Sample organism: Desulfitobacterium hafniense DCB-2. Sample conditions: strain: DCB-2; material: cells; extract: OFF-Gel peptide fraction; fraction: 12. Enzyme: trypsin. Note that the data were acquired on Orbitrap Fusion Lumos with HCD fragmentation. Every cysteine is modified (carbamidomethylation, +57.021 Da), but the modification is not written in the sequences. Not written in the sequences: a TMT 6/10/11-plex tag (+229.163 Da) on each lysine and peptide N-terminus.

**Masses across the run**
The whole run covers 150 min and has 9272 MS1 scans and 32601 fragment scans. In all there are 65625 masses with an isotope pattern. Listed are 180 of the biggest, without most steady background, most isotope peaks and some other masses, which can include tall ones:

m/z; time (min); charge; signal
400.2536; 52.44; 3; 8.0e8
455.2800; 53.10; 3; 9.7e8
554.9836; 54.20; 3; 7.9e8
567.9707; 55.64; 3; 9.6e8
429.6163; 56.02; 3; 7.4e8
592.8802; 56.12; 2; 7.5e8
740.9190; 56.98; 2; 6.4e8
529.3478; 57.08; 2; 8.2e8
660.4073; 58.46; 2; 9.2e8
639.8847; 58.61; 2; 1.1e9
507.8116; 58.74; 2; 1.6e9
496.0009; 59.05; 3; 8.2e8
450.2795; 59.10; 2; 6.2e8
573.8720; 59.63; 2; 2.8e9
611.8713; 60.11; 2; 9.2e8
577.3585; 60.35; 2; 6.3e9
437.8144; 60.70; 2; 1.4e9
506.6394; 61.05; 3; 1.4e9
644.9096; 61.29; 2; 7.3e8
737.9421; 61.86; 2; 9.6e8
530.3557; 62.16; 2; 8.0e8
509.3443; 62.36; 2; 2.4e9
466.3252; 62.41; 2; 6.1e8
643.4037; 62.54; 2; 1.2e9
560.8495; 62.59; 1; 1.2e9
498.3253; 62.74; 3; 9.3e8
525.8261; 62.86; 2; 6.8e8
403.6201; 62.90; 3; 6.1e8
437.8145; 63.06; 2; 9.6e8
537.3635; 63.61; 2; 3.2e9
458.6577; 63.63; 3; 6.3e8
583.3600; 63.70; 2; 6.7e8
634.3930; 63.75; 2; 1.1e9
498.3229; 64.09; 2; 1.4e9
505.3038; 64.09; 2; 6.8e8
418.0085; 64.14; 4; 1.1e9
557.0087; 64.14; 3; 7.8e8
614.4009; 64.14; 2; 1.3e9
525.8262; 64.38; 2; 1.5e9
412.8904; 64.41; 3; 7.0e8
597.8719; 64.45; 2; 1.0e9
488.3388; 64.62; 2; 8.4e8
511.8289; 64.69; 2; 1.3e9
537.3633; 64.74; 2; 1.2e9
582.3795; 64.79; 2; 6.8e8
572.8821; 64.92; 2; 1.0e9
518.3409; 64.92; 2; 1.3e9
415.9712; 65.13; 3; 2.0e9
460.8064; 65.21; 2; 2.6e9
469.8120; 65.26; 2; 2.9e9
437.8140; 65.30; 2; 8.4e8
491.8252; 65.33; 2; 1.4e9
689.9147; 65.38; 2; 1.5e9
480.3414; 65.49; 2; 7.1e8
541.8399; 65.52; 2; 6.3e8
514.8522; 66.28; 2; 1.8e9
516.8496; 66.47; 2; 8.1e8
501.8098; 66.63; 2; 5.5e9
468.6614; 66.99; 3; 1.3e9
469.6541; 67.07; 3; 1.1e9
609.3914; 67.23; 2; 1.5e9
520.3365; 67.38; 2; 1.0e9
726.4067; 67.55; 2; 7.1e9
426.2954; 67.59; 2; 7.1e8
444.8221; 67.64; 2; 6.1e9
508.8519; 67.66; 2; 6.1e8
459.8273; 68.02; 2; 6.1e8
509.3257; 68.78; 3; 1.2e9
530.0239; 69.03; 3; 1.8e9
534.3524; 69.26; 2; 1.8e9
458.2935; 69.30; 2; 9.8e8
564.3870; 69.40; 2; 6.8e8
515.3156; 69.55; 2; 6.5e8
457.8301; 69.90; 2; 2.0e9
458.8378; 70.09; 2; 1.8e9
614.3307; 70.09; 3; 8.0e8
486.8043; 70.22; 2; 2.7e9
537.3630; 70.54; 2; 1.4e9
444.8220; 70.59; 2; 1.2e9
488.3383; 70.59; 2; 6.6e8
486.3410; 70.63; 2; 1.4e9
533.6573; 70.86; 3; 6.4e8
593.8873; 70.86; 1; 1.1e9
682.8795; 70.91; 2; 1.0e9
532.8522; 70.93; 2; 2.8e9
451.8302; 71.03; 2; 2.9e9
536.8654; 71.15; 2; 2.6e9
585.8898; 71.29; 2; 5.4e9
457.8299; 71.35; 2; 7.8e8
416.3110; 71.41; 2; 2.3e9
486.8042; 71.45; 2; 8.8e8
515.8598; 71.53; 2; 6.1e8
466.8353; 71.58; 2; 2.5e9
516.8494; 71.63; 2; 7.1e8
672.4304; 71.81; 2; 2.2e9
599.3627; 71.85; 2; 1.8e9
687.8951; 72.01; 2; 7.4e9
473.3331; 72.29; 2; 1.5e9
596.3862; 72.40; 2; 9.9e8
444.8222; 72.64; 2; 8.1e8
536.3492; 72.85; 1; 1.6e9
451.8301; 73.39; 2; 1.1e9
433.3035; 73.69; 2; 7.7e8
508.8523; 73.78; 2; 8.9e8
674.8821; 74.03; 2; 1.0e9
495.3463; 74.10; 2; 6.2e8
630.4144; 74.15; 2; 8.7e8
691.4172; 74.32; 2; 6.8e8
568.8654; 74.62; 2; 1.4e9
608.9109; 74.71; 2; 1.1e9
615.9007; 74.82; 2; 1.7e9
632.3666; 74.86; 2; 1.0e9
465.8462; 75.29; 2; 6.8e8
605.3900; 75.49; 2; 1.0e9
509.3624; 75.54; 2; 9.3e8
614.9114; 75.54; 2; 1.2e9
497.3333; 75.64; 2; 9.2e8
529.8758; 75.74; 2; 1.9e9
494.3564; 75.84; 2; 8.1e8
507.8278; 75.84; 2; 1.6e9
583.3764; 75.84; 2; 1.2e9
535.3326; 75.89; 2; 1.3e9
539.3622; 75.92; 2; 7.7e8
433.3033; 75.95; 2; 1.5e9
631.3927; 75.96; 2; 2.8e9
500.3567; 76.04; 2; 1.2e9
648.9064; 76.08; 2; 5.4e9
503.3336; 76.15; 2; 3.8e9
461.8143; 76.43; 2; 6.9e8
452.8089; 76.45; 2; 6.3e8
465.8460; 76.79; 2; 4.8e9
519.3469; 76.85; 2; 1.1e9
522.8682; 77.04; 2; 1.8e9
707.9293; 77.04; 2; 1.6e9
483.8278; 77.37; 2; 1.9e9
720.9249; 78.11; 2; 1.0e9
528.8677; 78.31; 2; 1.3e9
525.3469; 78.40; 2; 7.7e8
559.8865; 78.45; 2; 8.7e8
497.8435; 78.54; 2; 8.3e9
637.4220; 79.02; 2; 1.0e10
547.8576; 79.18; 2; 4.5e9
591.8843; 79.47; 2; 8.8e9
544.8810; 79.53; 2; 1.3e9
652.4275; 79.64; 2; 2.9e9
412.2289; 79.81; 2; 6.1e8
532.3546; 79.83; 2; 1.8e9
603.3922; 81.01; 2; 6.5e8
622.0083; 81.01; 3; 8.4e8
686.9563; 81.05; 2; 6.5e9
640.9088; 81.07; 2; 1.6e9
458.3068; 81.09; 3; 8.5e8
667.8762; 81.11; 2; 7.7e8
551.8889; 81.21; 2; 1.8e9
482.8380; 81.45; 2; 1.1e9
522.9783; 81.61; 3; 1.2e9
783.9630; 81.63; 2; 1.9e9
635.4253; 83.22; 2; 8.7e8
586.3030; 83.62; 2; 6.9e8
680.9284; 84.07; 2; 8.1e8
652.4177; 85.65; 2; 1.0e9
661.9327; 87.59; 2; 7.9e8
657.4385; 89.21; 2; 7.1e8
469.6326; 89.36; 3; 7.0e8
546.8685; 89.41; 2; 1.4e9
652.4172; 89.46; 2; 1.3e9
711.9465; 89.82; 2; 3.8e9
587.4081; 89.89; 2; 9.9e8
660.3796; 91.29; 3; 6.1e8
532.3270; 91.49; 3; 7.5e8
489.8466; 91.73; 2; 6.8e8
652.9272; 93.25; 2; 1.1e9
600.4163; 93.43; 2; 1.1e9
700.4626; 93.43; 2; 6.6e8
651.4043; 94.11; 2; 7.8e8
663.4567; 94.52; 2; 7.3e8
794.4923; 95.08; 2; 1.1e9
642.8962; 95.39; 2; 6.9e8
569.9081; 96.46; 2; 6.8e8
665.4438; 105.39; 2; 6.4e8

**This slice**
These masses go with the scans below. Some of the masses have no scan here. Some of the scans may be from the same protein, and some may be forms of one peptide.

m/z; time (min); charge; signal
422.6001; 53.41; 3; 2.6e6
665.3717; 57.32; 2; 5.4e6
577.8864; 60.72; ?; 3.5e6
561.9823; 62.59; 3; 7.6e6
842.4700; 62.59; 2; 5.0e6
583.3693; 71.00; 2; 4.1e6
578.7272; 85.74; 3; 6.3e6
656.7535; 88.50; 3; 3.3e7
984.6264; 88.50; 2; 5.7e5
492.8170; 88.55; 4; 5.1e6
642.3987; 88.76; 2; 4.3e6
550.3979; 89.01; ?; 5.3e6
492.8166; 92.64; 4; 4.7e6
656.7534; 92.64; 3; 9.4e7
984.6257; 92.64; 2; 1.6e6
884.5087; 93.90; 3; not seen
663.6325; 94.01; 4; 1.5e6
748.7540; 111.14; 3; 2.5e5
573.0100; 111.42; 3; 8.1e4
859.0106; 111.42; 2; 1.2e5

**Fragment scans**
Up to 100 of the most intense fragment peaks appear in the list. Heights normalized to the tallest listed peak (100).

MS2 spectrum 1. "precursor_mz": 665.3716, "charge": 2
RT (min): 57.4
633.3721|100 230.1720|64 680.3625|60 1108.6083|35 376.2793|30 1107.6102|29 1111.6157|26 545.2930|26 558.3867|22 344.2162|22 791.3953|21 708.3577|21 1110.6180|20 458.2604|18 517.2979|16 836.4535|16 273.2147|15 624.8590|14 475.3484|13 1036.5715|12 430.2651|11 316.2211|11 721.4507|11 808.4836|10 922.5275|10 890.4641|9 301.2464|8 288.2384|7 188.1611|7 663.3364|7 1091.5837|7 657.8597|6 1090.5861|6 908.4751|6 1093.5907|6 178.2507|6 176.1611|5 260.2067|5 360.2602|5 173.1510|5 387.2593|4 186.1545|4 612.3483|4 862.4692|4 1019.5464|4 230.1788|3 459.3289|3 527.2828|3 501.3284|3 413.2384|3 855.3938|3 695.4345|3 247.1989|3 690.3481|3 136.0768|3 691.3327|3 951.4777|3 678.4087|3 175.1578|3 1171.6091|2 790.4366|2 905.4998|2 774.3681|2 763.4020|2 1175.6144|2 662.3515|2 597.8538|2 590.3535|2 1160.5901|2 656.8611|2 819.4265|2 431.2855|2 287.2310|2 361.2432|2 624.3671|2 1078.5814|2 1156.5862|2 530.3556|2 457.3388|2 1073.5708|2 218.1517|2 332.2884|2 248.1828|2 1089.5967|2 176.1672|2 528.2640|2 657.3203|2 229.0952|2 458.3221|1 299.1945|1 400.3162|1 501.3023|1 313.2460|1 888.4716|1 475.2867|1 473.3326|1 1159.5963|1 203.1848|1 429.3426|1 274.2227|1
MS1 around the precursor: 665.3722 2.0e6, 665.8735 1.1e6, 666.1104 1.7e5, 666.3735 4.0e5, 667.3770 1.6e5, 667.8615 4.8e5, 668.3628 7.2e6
Best candidate: NNSYM(ox)VK [0.99]
Source protein: Probable cell division protein WhiA (whiA, B8FXW4)
Ion assignments: 633.3721 is p-CH4SO^2; 230.1720 is whole tag; 680.3625 is a4; 376.2793 is y1; 545.2930 is b3; 558.3867 is y3-CH4SO; 344.2162 is b1; 791.3953 is b5-CH4SO; 708.3577 is b4; 458.2604 is b2; 517.2979 is a3; 475.3484 is y2; 430.2651 is a2; 316.2211 is a1; 721.4507 is y4-CH4SO; 808.4836 is y5-CH4SO; 922.5275 is y6-CH4SO; 890.4641 is b6-CH4SO; 527.2828 is b3-H2O; 855.3938 is b5; 690.3481 is b4-H2O; 136.0768 is imm(Y); 691.3327 is b4-NH3; 656.8611 is p-NH3^2; 457.3388 is y2-H2O; 528.2640 is b3-NH3; 458.3221 is y2-NH3

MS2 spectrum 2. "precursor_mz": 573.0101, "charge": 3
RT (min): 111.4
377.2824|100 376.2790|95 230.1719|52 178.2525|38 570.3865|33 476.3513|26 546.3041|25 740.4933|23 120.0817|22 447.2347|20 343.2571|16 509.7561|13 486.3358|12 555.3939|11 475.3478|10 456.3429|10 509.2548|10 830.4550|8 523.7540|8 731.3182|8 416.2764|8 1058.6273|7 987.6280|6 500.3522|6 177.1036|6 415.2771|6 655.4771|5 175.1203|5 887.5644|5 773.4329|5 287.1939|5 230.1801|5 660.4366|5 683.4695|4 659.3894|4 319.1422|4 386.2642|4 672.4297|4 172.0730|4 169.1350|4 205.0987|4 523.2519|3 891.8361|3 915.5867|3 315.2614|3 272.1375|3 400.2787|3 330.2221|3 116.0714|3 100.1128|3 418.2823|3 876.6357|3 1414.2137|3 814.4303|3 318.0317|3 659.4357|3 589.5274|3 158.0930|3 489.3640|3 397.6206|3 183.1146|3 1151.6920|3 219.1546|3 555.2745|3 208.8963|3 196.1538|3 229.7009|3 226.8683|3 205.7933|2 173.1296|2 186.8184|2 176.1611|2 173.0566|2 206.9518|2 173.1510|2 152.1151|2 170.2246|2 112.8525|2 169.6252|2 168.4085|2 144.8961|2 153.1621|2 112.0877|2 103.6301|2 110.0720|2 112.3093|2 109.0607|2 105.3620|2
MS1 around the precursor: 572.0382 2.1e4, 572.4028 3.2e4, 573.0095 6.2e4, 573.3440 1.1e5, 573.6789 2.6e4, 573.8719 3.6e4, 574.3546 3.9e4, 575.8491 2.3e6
Best candidate: LINIGFGNIVSANR [0.99]
Source protein: Putative regulatory protein Dhaf_3895 (Dhaf_3895, B8FSC3)
Ion assignments: 230.1719 is whole tag; 570.3865 is b3; 546.3041 is y5; 740.4933 is b5; 120.0817 is imm(F); 447.2347 is y4; 343.2571 is b1; 456.3429 is b2; 830.4550 is y8; 1058.6273 is b8; 655.4771 is a4; 175.1203 is y1; 887.5644 is b6; 773.4329 is y7; 683.4695 is b4; 659.3894 is y6; 319.1422 is internal FGN; 315.2614 is a1; 272.1375 is y2-NH3; 158.0930 is y1-NH3; 112.0877 is imm(R-NH3)

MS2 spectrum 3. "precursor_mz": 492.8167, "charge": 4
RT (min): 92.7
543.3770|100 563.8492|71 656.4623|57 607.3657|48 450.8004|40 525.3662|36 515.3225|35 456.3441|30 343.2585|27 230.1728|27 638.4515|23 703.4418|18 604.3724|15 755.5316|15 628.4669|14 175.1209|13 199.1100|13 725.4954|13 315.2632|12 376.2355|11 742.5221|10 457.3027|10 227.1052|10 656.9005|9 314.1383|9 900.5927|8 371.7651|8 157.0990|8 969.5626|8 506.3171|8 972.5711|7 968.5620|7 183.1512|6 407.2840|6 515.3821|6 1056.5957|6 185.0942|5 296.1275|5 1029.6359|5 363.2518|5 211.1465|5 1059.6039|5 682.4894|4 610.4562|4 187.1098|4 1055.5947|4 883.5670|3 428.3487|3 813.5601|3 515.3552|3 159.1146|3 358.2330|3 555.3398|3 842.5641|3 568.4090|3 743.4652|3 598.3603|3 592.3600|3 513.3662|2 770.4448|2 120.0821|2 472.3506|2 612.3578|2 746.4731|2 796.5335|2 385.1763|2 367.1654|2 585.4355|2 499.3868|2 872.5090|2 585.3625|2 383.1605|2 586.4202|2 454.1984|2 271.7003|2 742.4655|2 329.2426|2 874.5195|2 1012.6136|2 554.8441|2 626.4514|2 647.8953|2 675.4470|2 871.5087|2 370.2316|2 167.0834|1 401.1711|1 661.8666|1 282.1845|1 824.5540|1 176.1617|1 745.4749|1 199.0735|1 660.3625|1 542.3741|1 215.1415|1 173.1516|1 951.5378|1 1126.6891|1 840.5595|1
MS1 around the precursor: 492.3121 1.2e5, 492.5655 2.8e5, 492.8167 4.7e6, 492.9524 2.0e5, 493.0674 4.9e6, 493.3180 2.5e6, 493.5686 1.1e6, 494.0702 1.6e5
Best candidate: IISIVSPESAPIKR [0.99]
Source protein: Putative regulatory protein Dhaf_3895 (Dhaf_3895, B8FSC3)
Ion assignments: 543.3770 is b3; 563.8492 is y8^2; 656.4623 is b4; 607.3657 is y9^2; 450.8004 is y6^2; 525.3662 is b3-H2O; 515.3225 is y7^2; 456.3441 is b2; 343.2585 is b1; 230.1728 is whole tag; 638.4515 is b4-H2O; 755.5316 is b5; 628.4669 is a4; 175.1209 is y1; 199.1100 is internal PE-CO; 725.4954 is y4-NH3; 315.2632 is a1; 376.2355 is y8^3; 742.5221 is y4; 227.1052 is internal PE; 656.9005 is y10^2; 314.1383 is internal SPE; 900.5927 is y6; 371.7651 is y4^2; 157.0990 is internal SP-CO; 506.3171 is y7-H2O^2; 183.1512 is internal PI-CO; 407.2840 is y5^2; 515.3821 is a3; 185.0942 is internal SP; 296.1275 is internal SPE-H2O; 1029.6359 is y7; 363.2518 is y4-NH3^2; 211.1465 is internal PI; 187.1098 is internal VS; 883.5670 is y6-NH3; 428.3487 is a2; 813.5601 is y5; 515.3552 is y2-NH3; 159.1146 is internal VS-CO; 555.3398 is y8-NH3^2; 842.5641 is b6; 568.4090 is internal PIK; 598.3603 is y9-H2O^2; 796.5335 is y5-NH3; 385.1763 is internal PESA; 1012.6136 is y7-NH3; 554.8441 is y8-H2O^2; 647.8953 is y10-H2O^2; 167.0834 is internal SP-H2O; 401.1711 is internal SPES; 282.1845 is internal API; 824.5540 is b6-H2O; 1126.6891 is y8

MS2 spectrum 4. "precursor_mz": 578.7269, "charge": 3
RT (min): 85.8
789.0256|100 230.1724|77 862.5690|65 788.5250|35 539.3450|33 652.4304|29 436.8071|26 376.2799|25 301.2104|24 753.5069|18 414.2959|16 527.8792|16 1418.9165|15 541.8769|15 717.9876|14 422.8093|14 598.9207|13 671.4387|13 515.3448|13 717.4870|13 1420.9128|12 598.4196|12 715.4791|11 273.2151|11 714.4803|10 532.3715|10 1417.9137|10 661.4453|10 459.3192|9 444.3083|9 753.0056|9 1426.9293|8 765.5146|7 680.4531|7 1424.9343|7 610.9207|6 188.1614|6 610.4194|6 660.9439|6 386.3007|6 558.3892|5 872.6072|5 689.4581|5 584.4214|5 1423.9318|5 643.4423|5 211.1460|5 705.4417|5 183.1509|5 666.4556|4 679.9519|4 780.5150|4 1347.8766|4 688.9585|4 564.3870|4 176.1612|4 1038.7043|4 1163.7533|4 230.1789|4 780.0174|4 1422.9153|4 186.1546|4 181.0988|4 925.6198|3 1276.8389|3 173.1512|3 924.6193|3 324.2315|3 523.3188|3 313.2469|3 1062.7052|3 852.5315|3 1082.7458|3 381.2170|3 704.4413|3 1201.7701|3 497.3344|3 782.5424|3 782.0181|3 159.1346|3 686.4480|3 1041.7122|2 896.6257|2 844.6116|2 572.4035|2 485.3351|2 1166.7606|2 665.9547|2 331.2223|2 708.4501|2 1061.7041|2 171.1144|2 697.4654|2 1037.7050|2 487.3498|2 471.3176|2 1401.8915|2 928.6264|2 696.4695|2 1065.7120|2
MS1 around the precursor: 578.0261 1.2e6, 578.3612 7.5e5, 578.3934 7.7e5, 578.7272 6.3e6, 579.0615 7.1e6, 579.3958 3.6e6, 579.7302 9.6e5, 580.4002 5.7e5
Best candidate: ALTKPILYK [0.99]
Source protein: CRISPR-associated protein Cas5 (Dhaf_3937, B8FSG3)
Ion assignments: 230.1724 is whole tag; 862.5690 is y5; 539.3450 is y2; 652.4304 is y3; 436.8071 is b4^2; 376.2799 is y1; 301.2104 is b1; 414.2959 is b2; 541.8769 is b6^2; 717.9876 is y8^2 iso1; 598.9207 is b7^2 iso1; 671.4387 is b8-NH3^2; 515.3448 is b3; 717.4870 is y8^2; 598.4196 is b7^2; 273.2151 is a1; 765.5146 is y4; 680.4531 is b8^2 iso1; 610.9207 is y6^2 iso1; 610.4194 is y6^2; 660.9439 is y7^2; 386.3007 is a2; 872.6072 is b4; 679.9519 is b8^2; 324.2315 is internal PIL; 1082.7458 is b6; 497.3344 is b3-H2O; 844.6116 is a4; 572.4035 is internal LTK; 485.3351 is b5^2; 487.3498 is a3; 1065.7120 is b6-NH3

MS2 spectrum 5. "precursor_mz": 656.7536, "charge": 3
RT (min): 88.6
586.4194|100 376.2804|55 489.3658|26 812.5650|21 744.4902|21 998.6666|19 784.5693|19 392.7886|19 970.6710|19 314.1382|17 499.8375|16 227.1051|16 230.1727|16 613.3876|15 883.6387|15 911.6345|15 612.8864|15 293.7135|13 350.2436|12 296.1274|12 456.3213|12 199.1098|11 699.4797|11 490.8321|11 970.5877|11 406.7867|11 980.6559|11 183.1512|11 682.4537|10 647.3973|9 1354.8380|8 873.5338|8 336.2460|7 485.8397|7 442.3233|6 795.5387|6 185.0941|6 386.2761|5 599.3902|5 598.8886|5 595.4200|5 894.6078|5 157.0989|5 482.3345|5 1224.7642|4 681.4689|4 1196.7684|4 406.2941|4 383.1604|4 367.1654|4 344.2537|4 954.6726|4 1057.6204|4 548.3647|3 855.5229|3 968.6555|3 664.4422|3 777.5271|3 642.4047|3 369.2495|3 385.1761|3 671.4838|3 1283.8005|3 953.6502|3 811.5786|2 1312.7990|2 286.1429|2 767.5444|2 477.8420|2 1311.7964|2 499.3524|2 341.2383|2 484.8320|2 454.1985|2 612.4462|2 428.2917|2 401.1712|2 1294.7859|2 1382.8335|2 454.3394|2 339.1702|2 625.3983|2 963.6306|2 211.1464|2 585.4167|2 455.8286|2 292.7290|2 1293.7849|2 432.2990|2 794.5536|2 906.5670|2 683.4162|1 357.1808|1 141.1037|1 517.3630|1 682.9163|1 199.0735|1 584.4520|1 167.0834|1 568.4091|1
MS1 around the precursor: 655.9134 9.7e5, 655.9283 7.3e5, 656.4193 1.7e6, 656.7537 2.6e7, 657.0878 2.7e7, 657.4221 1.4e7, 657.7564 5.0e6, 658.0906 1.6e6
Best candidate: RIISIVSPESAPIK [0.99]
Source protein: Putative regulatory protein Dhaf_3895 (Dhaf_3895, B8FSC3)
Ion assignments: 586.4194 is y3; 376.2804 is y1; 489.3658 is y2; 812.5650 is b5; 744.4902 is y5; 998.6666 is b7; 784.5693 is a5; 970.6710 is a7; 314.1382 is internal SPE; 499.8375 is b7^2; 227.1051 is internal PE; 230.1727 is whole tag; 613.3876 is b9^2 iso1; 883.6387 is a6; 911.6345 is b6; 612.8864 is b9^2; 293.7135 is y3^2; 350.2436 is b4^2; 296.1274 is internal SPE-H2O; 456.3213 is b6^2; 199.1098 is internal PE-CO; 699.4797 is b4; 490.8321 is b7-H2O^2; 970.5877 is y7; 406.7867 is b5^2; 980.6559 is b7-H2O; 183.1512 is internal PI-CO; 682.4537 is b4-NH3; 647.3973 is b10-H2O^2; 1354.8380 is a11; 873.5338 is y6; 795.5387 is b5-NH3; 185.0941 is internal SP; 386.2761 is b1; 595.4200 is b3-NH3; 894.6078 is b6-NH3; 157.0989 is internal SP-CO; 482.3345 is b2-NH3; 1224.7642 is b9; 681.4689 is b4-H2O; 1196.7684 is a9; 1057.6204 is y8; 548.3647 is b8^2; 855.5229 is y6-H2O; 385.1761 is internal PESA; 671.4838 is a4; 1283.8005 is a10; 1312.7990 is b10 iso1; 1311.7964 is b10; 341.2383 is b4-H2O^2; 612.4462 is b3; 401.1712 is internal SPES; 1294.7859 is b10-H2O iso1; 1382.8335 is b11; 211.1464 is internal PI; 1293.7849 is b10-H2O; 794.5536 is b5-H2O; 683.4162 is b11-H2O^2 iso1; 682.9163 is b11-H2O^2; 584.4520 is a3; 167.0834 is internal SP-H2O; 568.4091 is y3-H2O

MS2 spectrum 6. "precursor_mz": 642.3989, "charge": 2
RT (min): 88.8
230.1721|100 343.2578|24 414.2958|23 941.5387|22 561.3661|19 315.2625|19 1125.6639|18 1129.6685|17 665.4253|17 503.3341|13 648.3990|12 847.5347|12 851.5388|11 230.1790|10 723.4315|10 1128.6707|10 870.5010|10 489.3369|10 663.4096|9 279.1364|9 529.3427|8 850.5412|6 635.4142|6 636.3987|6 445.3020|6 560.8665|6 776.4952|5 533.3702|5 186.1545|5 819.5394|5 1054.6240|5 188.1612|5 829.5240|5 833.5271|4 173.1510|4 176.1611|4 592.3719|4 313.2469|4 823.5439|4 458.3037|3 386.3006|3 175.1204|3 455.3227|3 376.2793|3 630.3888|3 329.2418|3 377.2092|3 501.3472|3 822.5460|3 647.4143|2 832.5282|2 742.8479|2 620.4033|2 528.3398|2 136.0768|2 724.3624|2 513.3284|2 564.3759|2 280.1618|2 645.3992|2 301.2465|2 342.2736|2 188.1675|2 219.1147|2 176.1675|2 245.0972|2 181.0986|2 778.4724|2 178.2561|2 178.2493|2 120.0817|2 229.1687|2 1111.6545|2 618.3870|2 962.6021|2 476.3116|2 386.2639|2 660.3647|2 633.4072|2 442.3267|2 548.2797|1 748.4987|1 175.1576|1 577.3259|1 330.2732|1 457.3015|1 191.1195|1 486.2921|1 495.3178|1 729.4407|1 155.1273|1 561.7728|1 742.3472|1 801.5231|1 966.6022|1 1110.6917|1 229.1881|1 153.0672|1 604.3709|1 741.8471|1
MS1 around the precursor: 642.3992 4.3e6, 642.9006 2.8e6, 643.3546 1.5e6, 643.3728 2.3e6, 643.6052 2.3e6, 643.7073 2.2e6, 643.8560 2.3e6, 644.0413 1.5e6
Best candidate: IAFSKPY [0.95]
Source protein: Extracellular solute-binding protein family 3 (Dhaf_4550, B8FWQ3)
Ion assignments: 230.1721 is whole tag; 343.2578 is b1; 414.2958 is b2; 941.5387 is y6; 561.3661 is b3; 315.2625 is a1; 503.3341 is b5^2; 648.3990 is b4; 723.4315 is y4; 870.5010 is y5; 663.4096 is internal AFSK; 279.1364 is y2; 636.3987 is y3; 533.3702 is a3; 592.3719 is internal FSK; 386.3006 is a2; 630.3888 is b4-H2O; 620.4033 is a4; 136.0768 is imm(Y); 120.0817 is imm(F); 618.3870 is y3-H2O

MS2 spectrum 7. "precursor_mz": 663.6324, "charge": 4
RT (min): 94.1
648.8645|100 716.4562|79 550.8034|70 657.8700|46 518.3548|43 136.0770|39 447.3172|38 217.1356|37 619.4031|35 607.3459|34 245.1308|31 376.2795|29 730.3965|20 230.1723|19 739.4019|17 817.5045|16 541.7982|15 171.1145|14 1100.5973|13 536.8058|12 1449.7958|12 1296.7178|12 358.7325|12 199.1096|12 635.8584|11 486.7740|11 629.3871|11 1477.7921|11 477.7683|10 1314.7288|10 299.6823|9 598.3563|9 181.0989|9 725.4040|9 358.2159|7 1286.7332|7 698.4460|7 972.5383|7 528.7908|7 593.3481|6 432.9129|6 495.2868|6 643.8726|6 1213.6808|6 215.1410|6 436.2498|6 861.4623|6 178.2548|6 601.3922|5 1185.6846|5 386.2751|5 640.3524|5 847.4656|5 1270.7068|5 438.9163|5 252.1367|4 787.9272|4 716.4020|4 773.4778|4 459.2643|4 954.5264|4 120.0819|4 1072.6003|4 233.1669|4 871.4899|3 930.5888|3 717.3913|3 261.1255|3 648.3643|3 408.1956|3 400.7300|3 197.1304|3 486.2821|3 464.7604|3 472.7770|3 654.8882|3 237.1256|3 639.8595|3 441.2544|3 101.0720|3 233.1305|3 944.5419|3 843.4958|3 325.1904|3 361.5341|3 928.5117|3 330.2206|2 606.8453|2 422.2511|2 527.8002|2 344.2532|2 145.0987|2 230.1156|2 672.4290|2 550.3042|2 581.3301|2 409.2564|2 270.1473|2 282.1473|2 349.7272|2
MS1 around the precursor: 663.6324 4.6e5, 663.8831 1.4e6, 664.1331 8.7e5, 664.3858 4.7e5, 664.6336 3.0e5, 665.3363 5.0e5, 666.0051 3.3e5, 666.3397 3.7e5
Best candidate: RPDTTATQLTYPFITPTAAK [0.99]
Source protein: CRISPR-associated protein Cas5 (Dhaf_3937, B8FSG3)
Ion assignments: 648.8645 is b10-H2O^2; 716.4562 is y5; 550.8034 is b8^2; 657.8700 is b10^2; 518.3548 is y3; 136.0770 is imm(Y); 447.3172 is y2; 217.1356 is internal PF-CO; 619.4031 is y4; 607.3459 is b9^2; 245.1308 is internal PF; 376.2795 is y1; 730.3965 is b11-H2O^2; 230.1723 is whole tag; 739.4019 is b11^2; 817.5045 is y6; 541.7982 is b8-H2O^2; 171.1145 is internal TP-CO; 1100.5973 is b8; 1449.7958 is a11; 1296.7178 is b10-H2O; 358.7325 is y5^2; 199.1096 is internal TP; 486.7740 is b7^2; 1477.7921 is b11; 477.7683 is b7-H2O^2; 1314.7288 is b10; 299.6823 is b3^2; 598.3563 is b3; 181.0989 is internal TP-H2O; 358.2159 is internal PFI; 1286.7332 is a10; 698.4460 is y5-H2O; 972.5383 is b7; 1213.6808 is b9; 215.1410 is internal LT; 436.2498 is b6^2; 861.4623 is b13^2; 601.3922 is y4-H2O; 1185.6846 is a9; 386.2751 is b1; 252.1367 is internal PTA-H2O; 787.9272 is b12^2; 459.2643 is internal PFIT; 954.5264 is b7-H2O; 120.0819 is imm(F); 1072.6003 is a8; 871.4899 is b6; 930.5888 is y7; 261.1255 is internal YP; 408.1956 is internal YPF; 400.7300 is b5^2; 197.1304 is internal LT-H2O; 101.0720 is imm(Q); 233.1305 is internal YP-CO; 944.5419 is a7; 843.4958 is a6; 230.1156 is internal TQ; 581.3301 is b3-NH3; 409.2564 is y6^2; 270.1473 is internal PTA; 349.7272 is y5-H2O^2

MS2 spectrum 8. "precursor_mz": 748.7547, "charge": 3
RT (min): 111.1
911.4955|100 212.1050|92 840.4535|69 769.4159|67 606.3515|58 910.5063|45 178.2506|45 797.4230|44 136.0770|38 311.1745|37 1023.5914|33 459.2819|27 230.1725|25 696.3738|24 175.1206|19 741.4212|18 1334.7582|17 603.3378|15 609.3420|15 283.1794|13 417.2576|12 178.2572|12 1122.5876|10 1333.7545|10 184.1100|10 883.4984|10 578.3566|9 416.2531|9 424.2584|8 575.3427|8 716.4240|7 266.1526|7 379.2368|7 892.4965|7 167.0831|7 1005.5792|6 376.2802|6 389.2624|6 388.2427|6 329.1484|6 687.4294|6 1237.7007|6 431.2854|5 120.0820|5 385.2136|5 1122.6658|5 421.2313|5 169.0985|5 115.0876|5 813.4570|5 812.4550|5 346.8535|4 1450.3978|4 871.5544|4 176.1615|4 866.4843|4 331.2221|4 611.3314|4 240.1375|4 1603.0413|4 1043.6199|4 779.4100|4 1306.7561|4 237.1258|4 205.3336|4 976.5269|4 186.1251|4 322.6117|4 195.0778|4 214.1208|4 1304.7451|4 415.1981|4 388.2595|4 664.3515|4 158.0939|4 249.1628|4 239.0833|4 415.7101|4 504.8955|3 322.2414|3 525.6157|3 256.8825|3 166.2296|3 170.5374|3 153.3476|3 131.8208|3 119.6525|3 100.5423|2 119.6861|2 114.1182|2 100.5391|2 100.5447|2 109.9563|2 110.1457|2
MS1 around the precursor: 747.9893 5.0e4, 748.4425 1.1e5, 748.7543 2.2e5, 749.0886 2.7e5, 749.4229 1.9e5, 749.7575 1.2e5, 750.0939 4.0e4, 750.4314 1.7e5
Best candidate: TGAFYAAPNVILTSGTYLR [0.99]
Source protein: tRNA uridine 5-carboxymethylaminomethyl modification enzyme MnmG (mnmG, B8G0L2)
Ion assignments: 911.4955 is b7; 212.1050 is internal PN; 840.4535 is b6; 769.4159 is b5; 606.3515 is b4; 910.5063 is y8; 797.4230 is y7; 136.0770 is imm(Y); 311.1745 is internal PNV; 1023.5914 is y9; 459.2819 is b3; 230.1725 is whole tag; 696.3738 is y6; 175.1206 is y1; 741.4212 is a5; 609.3420 is y5; 1122.5876 is b9; 1333.7545 is y12; 184.1100 is internal PN-CO; 883.4984 is a7; 578.3566 is a4; 424.2584 is internal PNVI; 892.4965 is y8-H2O; 1005.5792 is y9-H2O; 388.2427 is b2; 431.2854 is a3; 120.0820 is imm(F); 1122.6658 is y10; 169.0985 is internal AP; 813.4570 is a6 iso1; 812.4550 is a6; 331.2221 is b1; 240.1375 is internal AAP; 779.4100 is y7-H2O; 186.1251 is internal NV-CO; 214.1208 is internal NV; 158.0939 is y1-NH3

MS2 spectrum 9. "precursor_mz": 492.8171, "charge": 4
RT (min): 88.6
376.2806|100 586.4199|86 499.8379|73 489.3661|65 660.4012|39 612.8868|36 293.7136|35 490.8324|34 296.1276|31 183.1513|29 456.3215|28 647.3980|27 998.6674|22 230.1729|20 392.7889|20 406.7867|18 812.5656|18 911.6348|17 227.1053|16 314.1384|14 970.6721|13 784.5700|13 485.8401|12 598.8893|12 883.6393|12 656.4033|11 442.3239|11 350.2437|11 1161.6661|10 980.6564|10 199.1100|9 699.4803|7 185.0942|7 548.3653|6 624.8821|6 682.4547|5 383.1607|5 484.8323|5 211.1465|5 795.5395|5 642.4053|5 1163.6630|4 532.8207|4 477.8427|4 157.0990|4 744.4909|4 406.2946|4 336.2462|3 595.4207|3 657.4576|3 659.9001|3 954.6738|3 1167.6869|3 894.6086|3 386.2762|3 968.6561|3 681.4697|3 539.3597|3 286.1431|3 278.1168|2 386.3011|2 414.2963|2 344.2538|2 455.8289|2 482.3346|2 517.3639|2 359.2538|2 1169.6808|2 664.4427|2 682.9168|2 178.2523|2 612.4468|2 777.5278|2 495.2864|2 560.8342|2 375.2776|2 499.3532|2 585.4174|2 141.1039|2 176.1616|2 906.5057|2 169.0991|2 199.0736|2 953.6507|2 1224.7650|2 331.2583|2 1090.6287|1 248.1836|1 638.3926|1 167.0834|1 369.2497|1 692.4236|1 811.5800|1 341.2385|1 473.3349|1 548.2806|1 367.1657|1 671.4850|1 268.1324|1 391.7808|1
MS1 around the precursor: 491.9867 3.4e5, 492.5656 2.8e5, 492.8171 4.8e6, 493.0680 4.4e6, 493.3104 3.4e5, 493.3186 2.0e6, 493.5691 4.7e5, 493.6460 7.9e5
The same neutral mass as scan 5, in a different charge state and at about the same time. Recurring here: scan 5's b8^2, b9, b9^2, y1, y2, y3, y3^2 and y5.
Best candidate: RIISIVSPESAPIK [0.99]
Source protein: Putative regulatory protein Dhaf_3895 (Dhaf_3895, B8FSC3)
Ion assignments: 376.2806 is y1; 586.4199 is y3; 499.8379 is b7^2; 489.3661 is y2; 612.8868 is b9^2; 293.7136 is y3^2; 490.8324 is b7-H2O^2; 296.1276 is internal SPE-H2O; 183.1513 is internal PI-CO; 456.3215 is b6^2; 647.3980 is b10-H2O^2; 998.6674 is b7; 230.1729 is whole tag; 406.7867 is b5^2; 812.5656 is b5; 911.6348 is b6; 227.1053 is internal PE; 314.1384 is internal SPE; 970.6721 is a7; 784.5700 is a5; 883.6393 is a6; 656.4033 is b10^2; 350.2437 is b4^2; 980.6564 is b7-H2O; 199.1100 is internal PE-CO; 699.4803 is b4; 185.0942 is internal SP; 548.3653 is b8^2; 682.4547 is b4-NH3; 211.1465 is internal PI; 795.5395 is b5-NH3; 157.0990 is internal SP-CO; 744.4909 is y5; 595.4207 is b3-NH3; 657.4576 is y4; 894.6086 is b6-NH3; 386.2762 is b1; 681.4697 is b4-H2O; 539.3597 is b8-H2O^2; 482.3346 is b2-NH3; 359.2538 is y1-NH3; 682.9168 is b11-H2O^2; 612.4468 is b3; 141.1039 is internal AP-CO; 169.0991 is internal AP; 1224.7650 is b9; 167.0834 is internal SP-H2O; 341.2385 is b4-H2O^2; 671.4850 is a4

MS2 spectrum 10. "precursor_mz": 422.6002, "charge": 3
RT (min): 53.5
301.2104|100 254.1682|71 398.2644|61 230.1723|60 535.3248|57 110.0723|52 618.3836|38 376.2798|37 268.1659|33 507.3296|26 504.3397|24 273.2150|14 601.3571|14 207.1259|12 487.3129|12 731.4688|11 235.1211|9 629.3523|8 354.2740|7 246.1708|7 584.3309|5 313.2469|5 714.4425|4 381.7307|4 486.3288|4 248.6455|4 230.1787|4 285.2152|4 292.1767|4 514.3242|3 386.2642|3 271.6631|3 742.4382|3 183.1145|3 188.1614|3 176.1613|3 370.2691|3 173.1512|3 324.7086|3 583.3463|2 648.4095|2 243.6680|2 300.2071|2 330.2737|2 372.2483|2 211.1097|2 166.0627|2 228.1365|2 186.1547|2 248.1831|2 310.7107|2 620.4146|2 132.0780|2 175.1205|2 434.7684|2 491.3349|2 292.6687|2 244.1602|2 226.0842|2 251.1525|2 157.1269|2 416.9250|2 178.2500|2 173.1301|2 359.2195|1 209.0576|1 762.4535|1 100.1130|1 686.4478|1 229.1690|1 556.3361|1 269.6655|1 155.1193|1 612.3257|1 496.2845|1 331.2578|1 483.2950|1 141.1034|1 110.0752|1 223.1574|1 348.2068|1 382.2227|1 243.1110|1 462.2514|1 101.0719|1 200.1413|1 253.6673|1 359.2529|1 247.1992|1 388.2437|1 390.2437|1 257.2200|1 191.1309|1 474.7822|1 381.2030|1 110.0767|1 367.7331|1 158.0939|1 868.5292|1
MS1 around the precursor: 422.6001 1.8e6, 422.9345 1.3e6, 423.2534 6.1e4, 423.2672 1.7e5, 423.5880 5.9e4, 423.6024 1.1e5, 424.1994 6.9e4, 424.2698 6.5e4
Best candidate: APHLNQK [0.99]
Source protein: Hydroxymethylpyrimidine/phosphomethylpyrimidine kinase (Dhaf_2522, B8FUD6)
Ion assignments: 301.2104 is b1; 398.2644 is b2; 230.1723 is whole tag; 535.3248 is b3; 110.0723 is imm(H); 618.3836 is y3; 376.2798 is y1; 268.1659 is b3^2; 507.3296 is a3; 504.3397 is y2; 273.2150 is a1; 601.3571 is y3-NH3; 207.1259 is internal PH-CO; 487.3129 is y2-NH3; 731.4688 is y4; 235.1211 is internal PH; 714.4425 is y4-NH3; 381.7307 is b5^2; 486.3288 is y2-H2O; 370.2691 is a2; 324.7086 is b4^2; 648.4095 is b4; 228.1365 is internal LN; 620.4146 is a4; 434.7684 is y5^2; 244.1602 is y2-NH3^2; 251.1525 is internal HL; 416.9250 is p-NH3^3; 762.4535 is b5; 483.2950 is y6^2; 223.1574 is internal HL-CO; 348.2068 is internal PHL; 243.1110 is internal NQ; 462.2514 is internal PHLN; 101.0719 is imm(Q); 200.1413 is internal LN-CO; 359.2529 is y1-NH3; 474.7822 is y6-NH3^2; 868.5292 is y5

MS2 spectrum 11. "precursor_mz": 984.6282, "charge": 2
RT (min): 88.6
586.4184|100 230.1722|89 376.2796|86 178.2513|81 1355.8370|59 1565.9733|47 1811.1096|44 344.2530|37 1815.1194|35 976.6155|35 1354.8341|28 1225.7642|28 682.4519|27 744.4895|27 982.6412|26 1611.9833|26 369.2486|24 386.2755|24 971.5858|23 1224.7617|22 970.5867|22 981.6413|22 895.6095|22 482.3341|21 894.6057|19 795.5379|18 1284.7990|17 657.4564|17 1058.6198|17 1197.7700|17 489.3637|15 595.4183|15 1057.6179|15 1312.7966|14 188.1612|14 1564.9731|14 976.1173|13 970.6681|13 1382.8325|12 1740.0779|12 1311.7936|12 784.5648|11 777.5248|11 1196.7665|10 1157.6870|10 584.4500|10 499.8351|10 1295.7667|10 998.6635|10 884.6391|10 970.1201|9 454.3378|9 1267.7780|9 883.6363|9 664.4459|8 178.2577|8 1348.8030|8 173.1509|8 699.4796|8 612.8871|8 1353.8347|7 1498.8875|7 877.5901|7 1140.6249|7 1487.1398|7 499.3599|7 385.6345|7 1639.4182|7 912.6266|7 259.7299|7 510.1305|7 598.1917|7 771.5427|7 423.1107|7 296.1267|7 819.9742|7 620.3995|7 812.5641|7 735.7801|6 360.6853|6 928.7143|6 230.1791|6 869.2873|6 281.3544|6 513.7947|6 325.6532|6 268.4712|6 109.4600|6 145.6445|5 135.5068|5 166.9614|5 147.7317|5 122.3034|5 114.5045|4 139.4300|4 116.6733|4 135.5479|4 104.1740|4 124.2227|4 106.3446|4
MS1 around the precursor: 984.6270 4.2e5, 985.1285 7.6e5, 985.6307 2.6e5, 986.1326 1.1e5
The same neutral mass as scan 9, in a different charge state and at about the same time. Recurring here: scan 9's b7^2, b9, b9^2, y1, y2, y3, y4 and y5.
Best candidate: RIISIVSPESAPIK [0.99]
Source protein: Putative regulatory protein Dhaf_3895 (Dhaf_3895, B8FSC3)
Ion assignments: 586.4184 is y3; 230.1722 is whole tag; 376.2796 is y1; 1354.8341 is a11; 1225.7642 is b9 iso1; 682.4519 is b4-NH3; 744.4895 is y5; 982.6412 is b7-NH3 iso1; 386.2755 is b1; 971.5858 is y7 iso1; 1224.7617 is b9; 970.5867 is y7; 981.6413 is b7-NH3; 482.3341 is b2-NH3; 894.6057 is b6-NH3; 795.5379 is b5-NH3; 657.4564 is y4; 1058.6198 is y8 iso1; 489.3637 is y2; 595.4183 is b3-NH3; 1057.6179 is y8; 1312.7966 is b10 iso1; 1564.9731 is y13-H2O; 976.1173 is p-NH3^2; 970.6681 is a7; 1382.8325 is b11; 1311.7936 is b10; 784.5648 is a5; 1196.7665 is a9; 584.4500 is a3; 499.8351 is b7^2; 998.6635 is b7; 699.4796 is b4; 612.8871 is b9^2; 499.3599 is b2; 812.5641 is b5

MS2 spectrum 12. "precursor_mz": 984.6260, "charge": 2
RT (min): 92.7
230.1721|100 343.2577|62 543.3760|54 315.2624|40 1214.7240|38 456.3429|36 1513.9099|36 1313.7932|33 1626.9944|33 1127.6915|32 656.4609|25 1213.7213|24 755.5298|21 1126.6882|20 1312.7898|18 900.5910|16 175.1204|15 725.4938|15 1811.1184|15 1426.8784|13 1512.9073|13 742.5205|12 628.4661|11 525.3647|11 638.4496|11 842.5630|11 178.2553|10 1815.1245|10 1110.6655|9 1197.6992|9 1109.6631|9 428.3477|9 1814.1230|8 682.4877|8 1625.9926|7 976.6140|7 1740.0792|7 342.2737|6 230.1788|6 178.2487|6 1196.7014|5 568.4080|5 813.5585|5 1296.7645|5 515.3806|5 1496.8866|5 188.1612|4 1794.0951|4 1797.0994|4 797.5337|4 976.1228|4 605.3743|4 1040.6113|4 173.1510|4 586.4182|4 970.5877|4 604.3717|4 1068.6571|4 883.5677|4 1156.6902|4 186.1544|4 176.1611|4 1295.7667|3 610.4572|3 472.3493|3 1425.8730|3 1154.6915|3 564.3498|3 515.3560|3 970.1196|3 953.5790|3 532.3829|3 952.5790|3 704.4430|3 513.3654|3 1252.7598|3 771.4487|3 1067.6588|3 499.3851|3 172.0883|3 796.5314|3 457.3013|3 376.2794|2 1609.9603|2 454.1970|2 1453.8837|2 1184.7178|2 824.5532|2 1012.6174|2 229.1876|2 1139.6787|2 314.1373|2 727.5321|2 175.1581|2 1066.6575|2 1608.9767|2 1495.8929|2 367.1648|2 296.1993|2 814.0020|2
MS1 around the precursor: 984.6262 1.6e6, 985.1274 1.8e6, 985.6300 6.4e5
Same neutral mass as scan 3, at another charge and at about the same time. Recurring here: that scan's b4, b5, b6, y1, y4, y5, y6 and y8.
Best candidate: IISIVSPESAPIKR [0.99]
Source protein: Putative regulatory protein Dhaf_3895 (Dhaf_3895, B8FSC3)
Ion assignments: 230.1721 is whole tag; 343.2577 is b1; 543.3760 is b3; 315.2624 is a1; 456.3429 is b2; 656.4609 is b4; 1213.7213 is y9; 755.5298 is b5; 1126.6882 is y8; 1312.7898 is y10; 900.5910 is y6; 175.1204 is y1; 725.4938 is y4-NH3; 1512.9073 is y12; 742.5205 is y4; 628.4661 is a4; 525.3647 is b3-H2O; 638.4496 is b4-H2O; 842.5630 is b6; 1110.6655 is y8-NH3 iso1; 1109.6631 is y8-NH3; 428.3477 is a2; 1625.9926 is y13; 1196.7014 is y9-NH3; 568.4080 is internal PIK; 813.5585 is y5; 1296.7645 is y10-NH3 iso1; 515.3806 is a3; 1068.6571 is b8; 883.5677 is y6-NH3; 1295.7667 is y10-NH3; 1425.8730 is y11; 515.3560 is y2-NH3; 532.3829 is y2; 704.4430 is y11-H2O^2; 796.5314 is y5-NH3; 824.5532 is b6-H2O; 1012.6174 is y7-NH3; 314.1373 is internal SPE; 727.5321 is a5; 1608.9767 is y13-NH3; 1495.8929 is y12-NH3

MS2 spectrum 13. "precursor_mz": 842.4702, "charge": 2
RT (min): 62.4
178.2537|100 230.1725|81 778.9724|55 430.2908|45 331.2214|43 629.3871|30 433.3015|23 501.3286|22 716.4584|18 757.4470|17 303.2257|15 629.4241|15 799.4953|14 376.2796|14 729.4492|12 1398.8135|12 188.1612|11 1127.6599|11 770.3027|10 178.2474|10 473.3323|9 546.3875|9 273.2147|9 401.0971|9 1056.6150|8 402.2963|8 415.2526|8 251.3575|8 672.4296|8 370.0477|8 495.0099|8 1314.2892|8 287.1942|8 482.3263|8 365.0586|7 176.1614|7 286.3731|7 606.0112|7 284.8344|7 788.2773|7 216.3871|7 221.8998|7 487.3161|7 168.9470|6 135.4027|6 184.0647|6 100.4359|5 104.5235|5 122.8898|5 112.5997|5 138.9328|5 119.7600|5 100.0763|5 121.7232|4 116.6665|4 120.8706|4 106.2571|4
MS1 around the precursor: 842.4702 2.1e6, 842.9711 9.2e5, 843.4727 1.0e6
Best candidate: TVAQQM(ox)SM(ox)LGK [0.95]
Source protein: CRISPR-associated protein Cas5 (Dhaf_3937, B8FSG3)
Ion assignments: 230.1725 is whole tag; 430.2908 is b2; 331.2214 is b1; 629.3871 is b4; 433.3015 is y2; 501.3286 is b3; 716.4584 is y5-CH4SO; 757.4470 is b5; 303.2257 is a1; 629.4241 is y4-CH4SO; 376.2796 is y1; 729.4492 is a5; 473.3323 is a3; 546.3875 is y3; 402.2963 is a2

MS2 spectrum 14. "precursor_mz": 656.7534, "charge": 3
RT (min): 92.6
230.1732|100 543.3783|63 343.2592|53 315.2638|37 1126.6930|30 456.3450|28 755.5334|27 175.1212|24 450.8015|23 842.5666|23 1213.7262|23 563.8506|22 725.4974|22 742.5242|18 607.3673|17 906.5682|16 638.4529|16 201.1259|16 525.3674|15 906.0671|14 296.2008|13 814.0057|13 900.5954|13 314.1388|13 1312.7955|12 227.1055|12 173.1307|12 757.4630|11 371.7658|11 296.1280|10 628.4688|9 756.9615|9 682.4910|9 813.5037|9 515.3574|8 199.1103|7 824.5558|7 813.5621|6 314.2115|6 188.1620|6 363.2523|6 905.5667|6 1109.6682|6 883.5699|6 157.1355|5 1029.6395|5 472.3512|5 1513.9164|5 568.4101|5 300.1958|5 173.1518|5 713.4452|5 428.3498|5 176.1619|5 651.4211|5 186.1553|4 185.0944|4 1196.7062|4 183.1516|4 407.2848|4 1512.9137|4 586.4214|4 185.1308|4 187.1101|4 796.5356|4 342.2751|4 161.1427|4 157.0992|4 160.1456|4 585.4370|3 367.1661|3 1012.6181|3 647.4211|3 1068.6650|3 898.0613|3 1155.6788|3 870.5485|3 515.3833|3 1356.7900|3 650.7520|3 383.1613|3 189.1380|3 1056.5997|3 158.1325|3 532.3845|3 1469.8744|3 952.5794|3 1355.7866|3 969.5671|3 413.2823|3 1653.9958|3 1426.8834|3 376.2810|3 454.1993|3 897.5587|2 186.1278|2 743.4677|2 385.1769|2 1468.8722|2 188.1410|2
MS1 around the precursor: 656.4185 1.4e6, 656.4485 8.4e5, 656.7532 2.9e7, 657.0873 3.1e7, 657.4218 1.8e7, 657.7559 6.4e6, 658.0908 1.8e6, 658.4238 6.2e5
The same neutral mass as scan 3, at another charge and at about the same time. The peaks in common include scan 3's y5, y5^2, y6, y6^2, y7, y8, y8^2 and y9^2.
Best candidate: IISIVSPESAPIKR [0.99]
Source protein: Putative regulatory protein Dhaf_3895 (Dhaf_3895, B8FSC3)
Ion assignments: 230.1732 is whole tag; 543.3783 is b3; 343.2592 is b1; 315.2638 is a1; 1126.6930 is y8; 456.3450 is b2; 755.5334 is b5; 175.1212 is y1; 450.8015 is y6^2; 842.5666 is b6; 1213.7262 is y9; 563.8506 is y8^2; 725.4974 is y4-NH3; 742.5242 is y4; 607.3673 is y9^2; 638.4529 is b4-H2O; 201.1259 is internal IS; 525.3674 is b3-H2O; 296.2008 is internal ISI-H2O; 814.0057 is y13^2 iso1; 900.5954 is y6; 314.1388 is internal SPE; 1312.7955 is y10; 227.1055 is internal PE; 173.1307 is internal IS-CO; 757.4630 is y12^2 iso1; 371.7658 is y4^2; 296.1280 is internal SPE-H2O; 756.9615 is y12^2; 813.5037 is y13^2; 515.3574 is y2-NH3; 199.1103 is internal PE-CO; 824.5558 is b6-H2O; 813.5621 is y5; 314.2115 is internal ISI; 363.2523 is y4-NH3^2; 1109.6682 is y8-NH3; 883.5699 is y6-NH3; 1029.6395 is y7; 1513.9164 is y12 iso1; 568.4101 is internal PIK; 300.1958 is internal SIV; 713.4452 is y11^2; 428.3498 is a2; 185.0944 is internal SP; 1196.7062 is y9-NH3; 407.2848 is y5^2; 1512.9137 is y12; 187.1101 is internal VS; 796.5356 is y5-NH3; 157.0992 is internal SP-CO; 1012.6181 is y7-NH3; 1068.6650 is b8; 515.3833 is a3; 650.7520 is p-H2O^3; 532.3845 is y2; 413.2823 is internal ISIV; 385.1769 is internal PESA

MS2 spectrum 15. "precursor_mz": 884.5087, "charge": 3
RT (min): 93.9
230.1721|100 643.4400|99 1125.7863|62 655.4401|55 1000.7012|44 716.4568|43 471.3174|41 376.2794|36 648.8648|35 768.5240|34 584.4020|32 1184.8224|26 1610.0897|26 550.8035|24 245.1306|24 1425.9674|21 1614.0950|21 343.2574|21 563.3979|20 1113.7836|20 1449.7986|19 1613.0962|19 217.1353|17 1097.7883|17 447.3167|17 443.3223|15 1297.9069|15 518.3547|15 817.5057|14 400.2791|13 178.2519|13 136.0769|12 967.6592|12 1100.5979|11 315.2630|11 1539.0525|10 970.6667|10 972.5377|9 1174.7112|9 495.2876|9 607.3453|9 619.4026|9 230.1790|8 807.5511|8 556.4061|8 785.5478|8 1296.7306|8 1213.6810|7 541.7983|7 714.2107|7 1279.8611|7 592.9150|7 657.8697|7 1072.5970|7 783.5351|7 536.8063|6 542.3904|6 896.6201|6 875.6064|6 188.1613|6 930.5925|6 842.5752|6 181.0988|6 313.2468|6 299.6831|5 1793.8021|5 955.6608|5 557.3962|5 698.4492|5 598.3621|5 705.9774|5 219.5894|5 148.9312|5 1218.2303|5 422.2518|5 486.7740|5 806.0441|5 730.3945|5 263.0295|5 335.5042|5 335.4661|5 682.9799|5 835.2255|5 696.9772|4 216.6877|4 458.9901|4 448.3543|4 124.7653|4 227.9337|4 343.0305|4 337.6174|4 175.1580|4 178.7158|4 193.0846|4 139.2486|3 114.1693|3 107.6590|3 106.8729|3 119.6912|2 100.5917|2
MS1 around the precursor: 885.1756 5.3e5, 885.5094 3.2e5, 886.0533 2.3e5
Same neutral mass as scan 7, in a different charge state and at about the same time. The peaks in common include scan 7's b10^2, y1, y2, y3, y4, y5, y6 and y7.
Best candidate: RPDTTATQLTYPFITPTAAK [0.99]
Source protein: CRISPR-associated protein Cas5 (Dhaf_3937, B8FSG3)
Ion assignments: 230.1721 is whole tag; 716.4568 is y5; 376.2794 is y1; 648.8648 is b10-H2O^2; 550.8035 is b8^2; 447.3167 is y2; 518.3547 is y3; 817.5057 is y6; 136.0769 is imm(Y); 1100.5979 is b8; 972.5377 is b7; 1174.7112 is y9; 607.3453 is b9^2; 619.4026 is y4; 1296.7306 is b10-H2O; 1213.6810 is b9; 541.7983 is b8-H2O^2; 657.8697 is b10^2; 930.5925 is y7; 299.6831 is b3^2; 698.4492 is y5-H2O; 598.3621 is b3; 486.7740 is b7^2; 730.3945 is b11-H2O^2

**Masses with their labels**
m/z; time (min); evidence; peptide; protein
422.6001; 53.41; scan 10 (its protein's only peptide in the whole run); APHLNQK; Hydroxymethylpyrimidine/phosphomethylpyrimidine kinase (B8FUD6) (rests on one peptide)
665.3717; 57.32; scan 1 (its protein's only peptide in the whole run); NNSYM(ox)VK; whiA (rests on one peptide)
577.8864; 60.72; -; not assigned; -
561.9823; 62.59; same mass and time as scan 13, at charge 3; TVAQQM(ox)SM(ox)LGK; CRISPR-associated protein Cas5 (B8FSG3)
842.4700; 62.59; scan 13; TVAQQM(ox)SM(ox)LGK; CRISPR-associated protein Cas5 (B8FSG3)
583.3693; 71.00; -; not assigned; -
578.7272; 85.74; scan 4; ALTKPILYK; CRISPR-associated protein Cas5 (B8FSG3)
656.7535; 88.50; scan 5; RIISIVSPESAPIK; Dhaf_3895
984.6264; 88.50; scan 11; RIISIVSPESAPIK; Dhaf_3895
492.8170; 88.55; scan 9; RIISIVSPESAPIK; Dhaf_3895
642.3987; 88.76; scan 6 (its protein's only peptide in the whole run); IAFSKPY; Extracellular solute-binding protein family 3 (B8FWQ3) (rests on one peptide)
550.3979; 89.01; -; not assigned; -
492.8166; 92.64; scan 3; IISIVSPESAPIKR; Dhaf_3895
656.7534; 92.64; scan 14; IISIVSPESAPIKR; Dhaf_3895
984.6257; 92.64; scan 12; IISIVSPESAPIKR; Dhaf_3895
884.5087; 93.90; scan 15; RPDTTATQLTYPFITPTAAK; CRISPR-associated protein Cas5 (B8FSG3)
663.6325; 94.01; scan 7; RPDTTATQLTYPFITPTAAK; CRISPR-associated protein Cas5 (B8FSG3)
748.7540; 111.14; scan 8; TGAFYAAPNVILTSGTYLR; mnmG
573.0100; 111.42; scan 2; LINIGFGNIVSANR; Dhaf_3895
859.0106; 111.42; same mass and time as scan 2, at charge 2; LINIGFGNIVSANR; Dhaf_3895

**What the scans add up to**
- Scans 2, 3, 5, 9, 11, 12 and 14: 3 peptides of Putative regulatory protein Dhaf_3895 (Dhaf_3895, B8FSC3). These scans cover residues 5-32 of its 91 residues.
- Scans 4, 7, 13 and 15: 3 peptides of CRISPR-associated protein Cas5 (Dhaf_3937, B8FSG3). These scans cover residues 17-36, 64-74 and 127-135 of its 231 residues.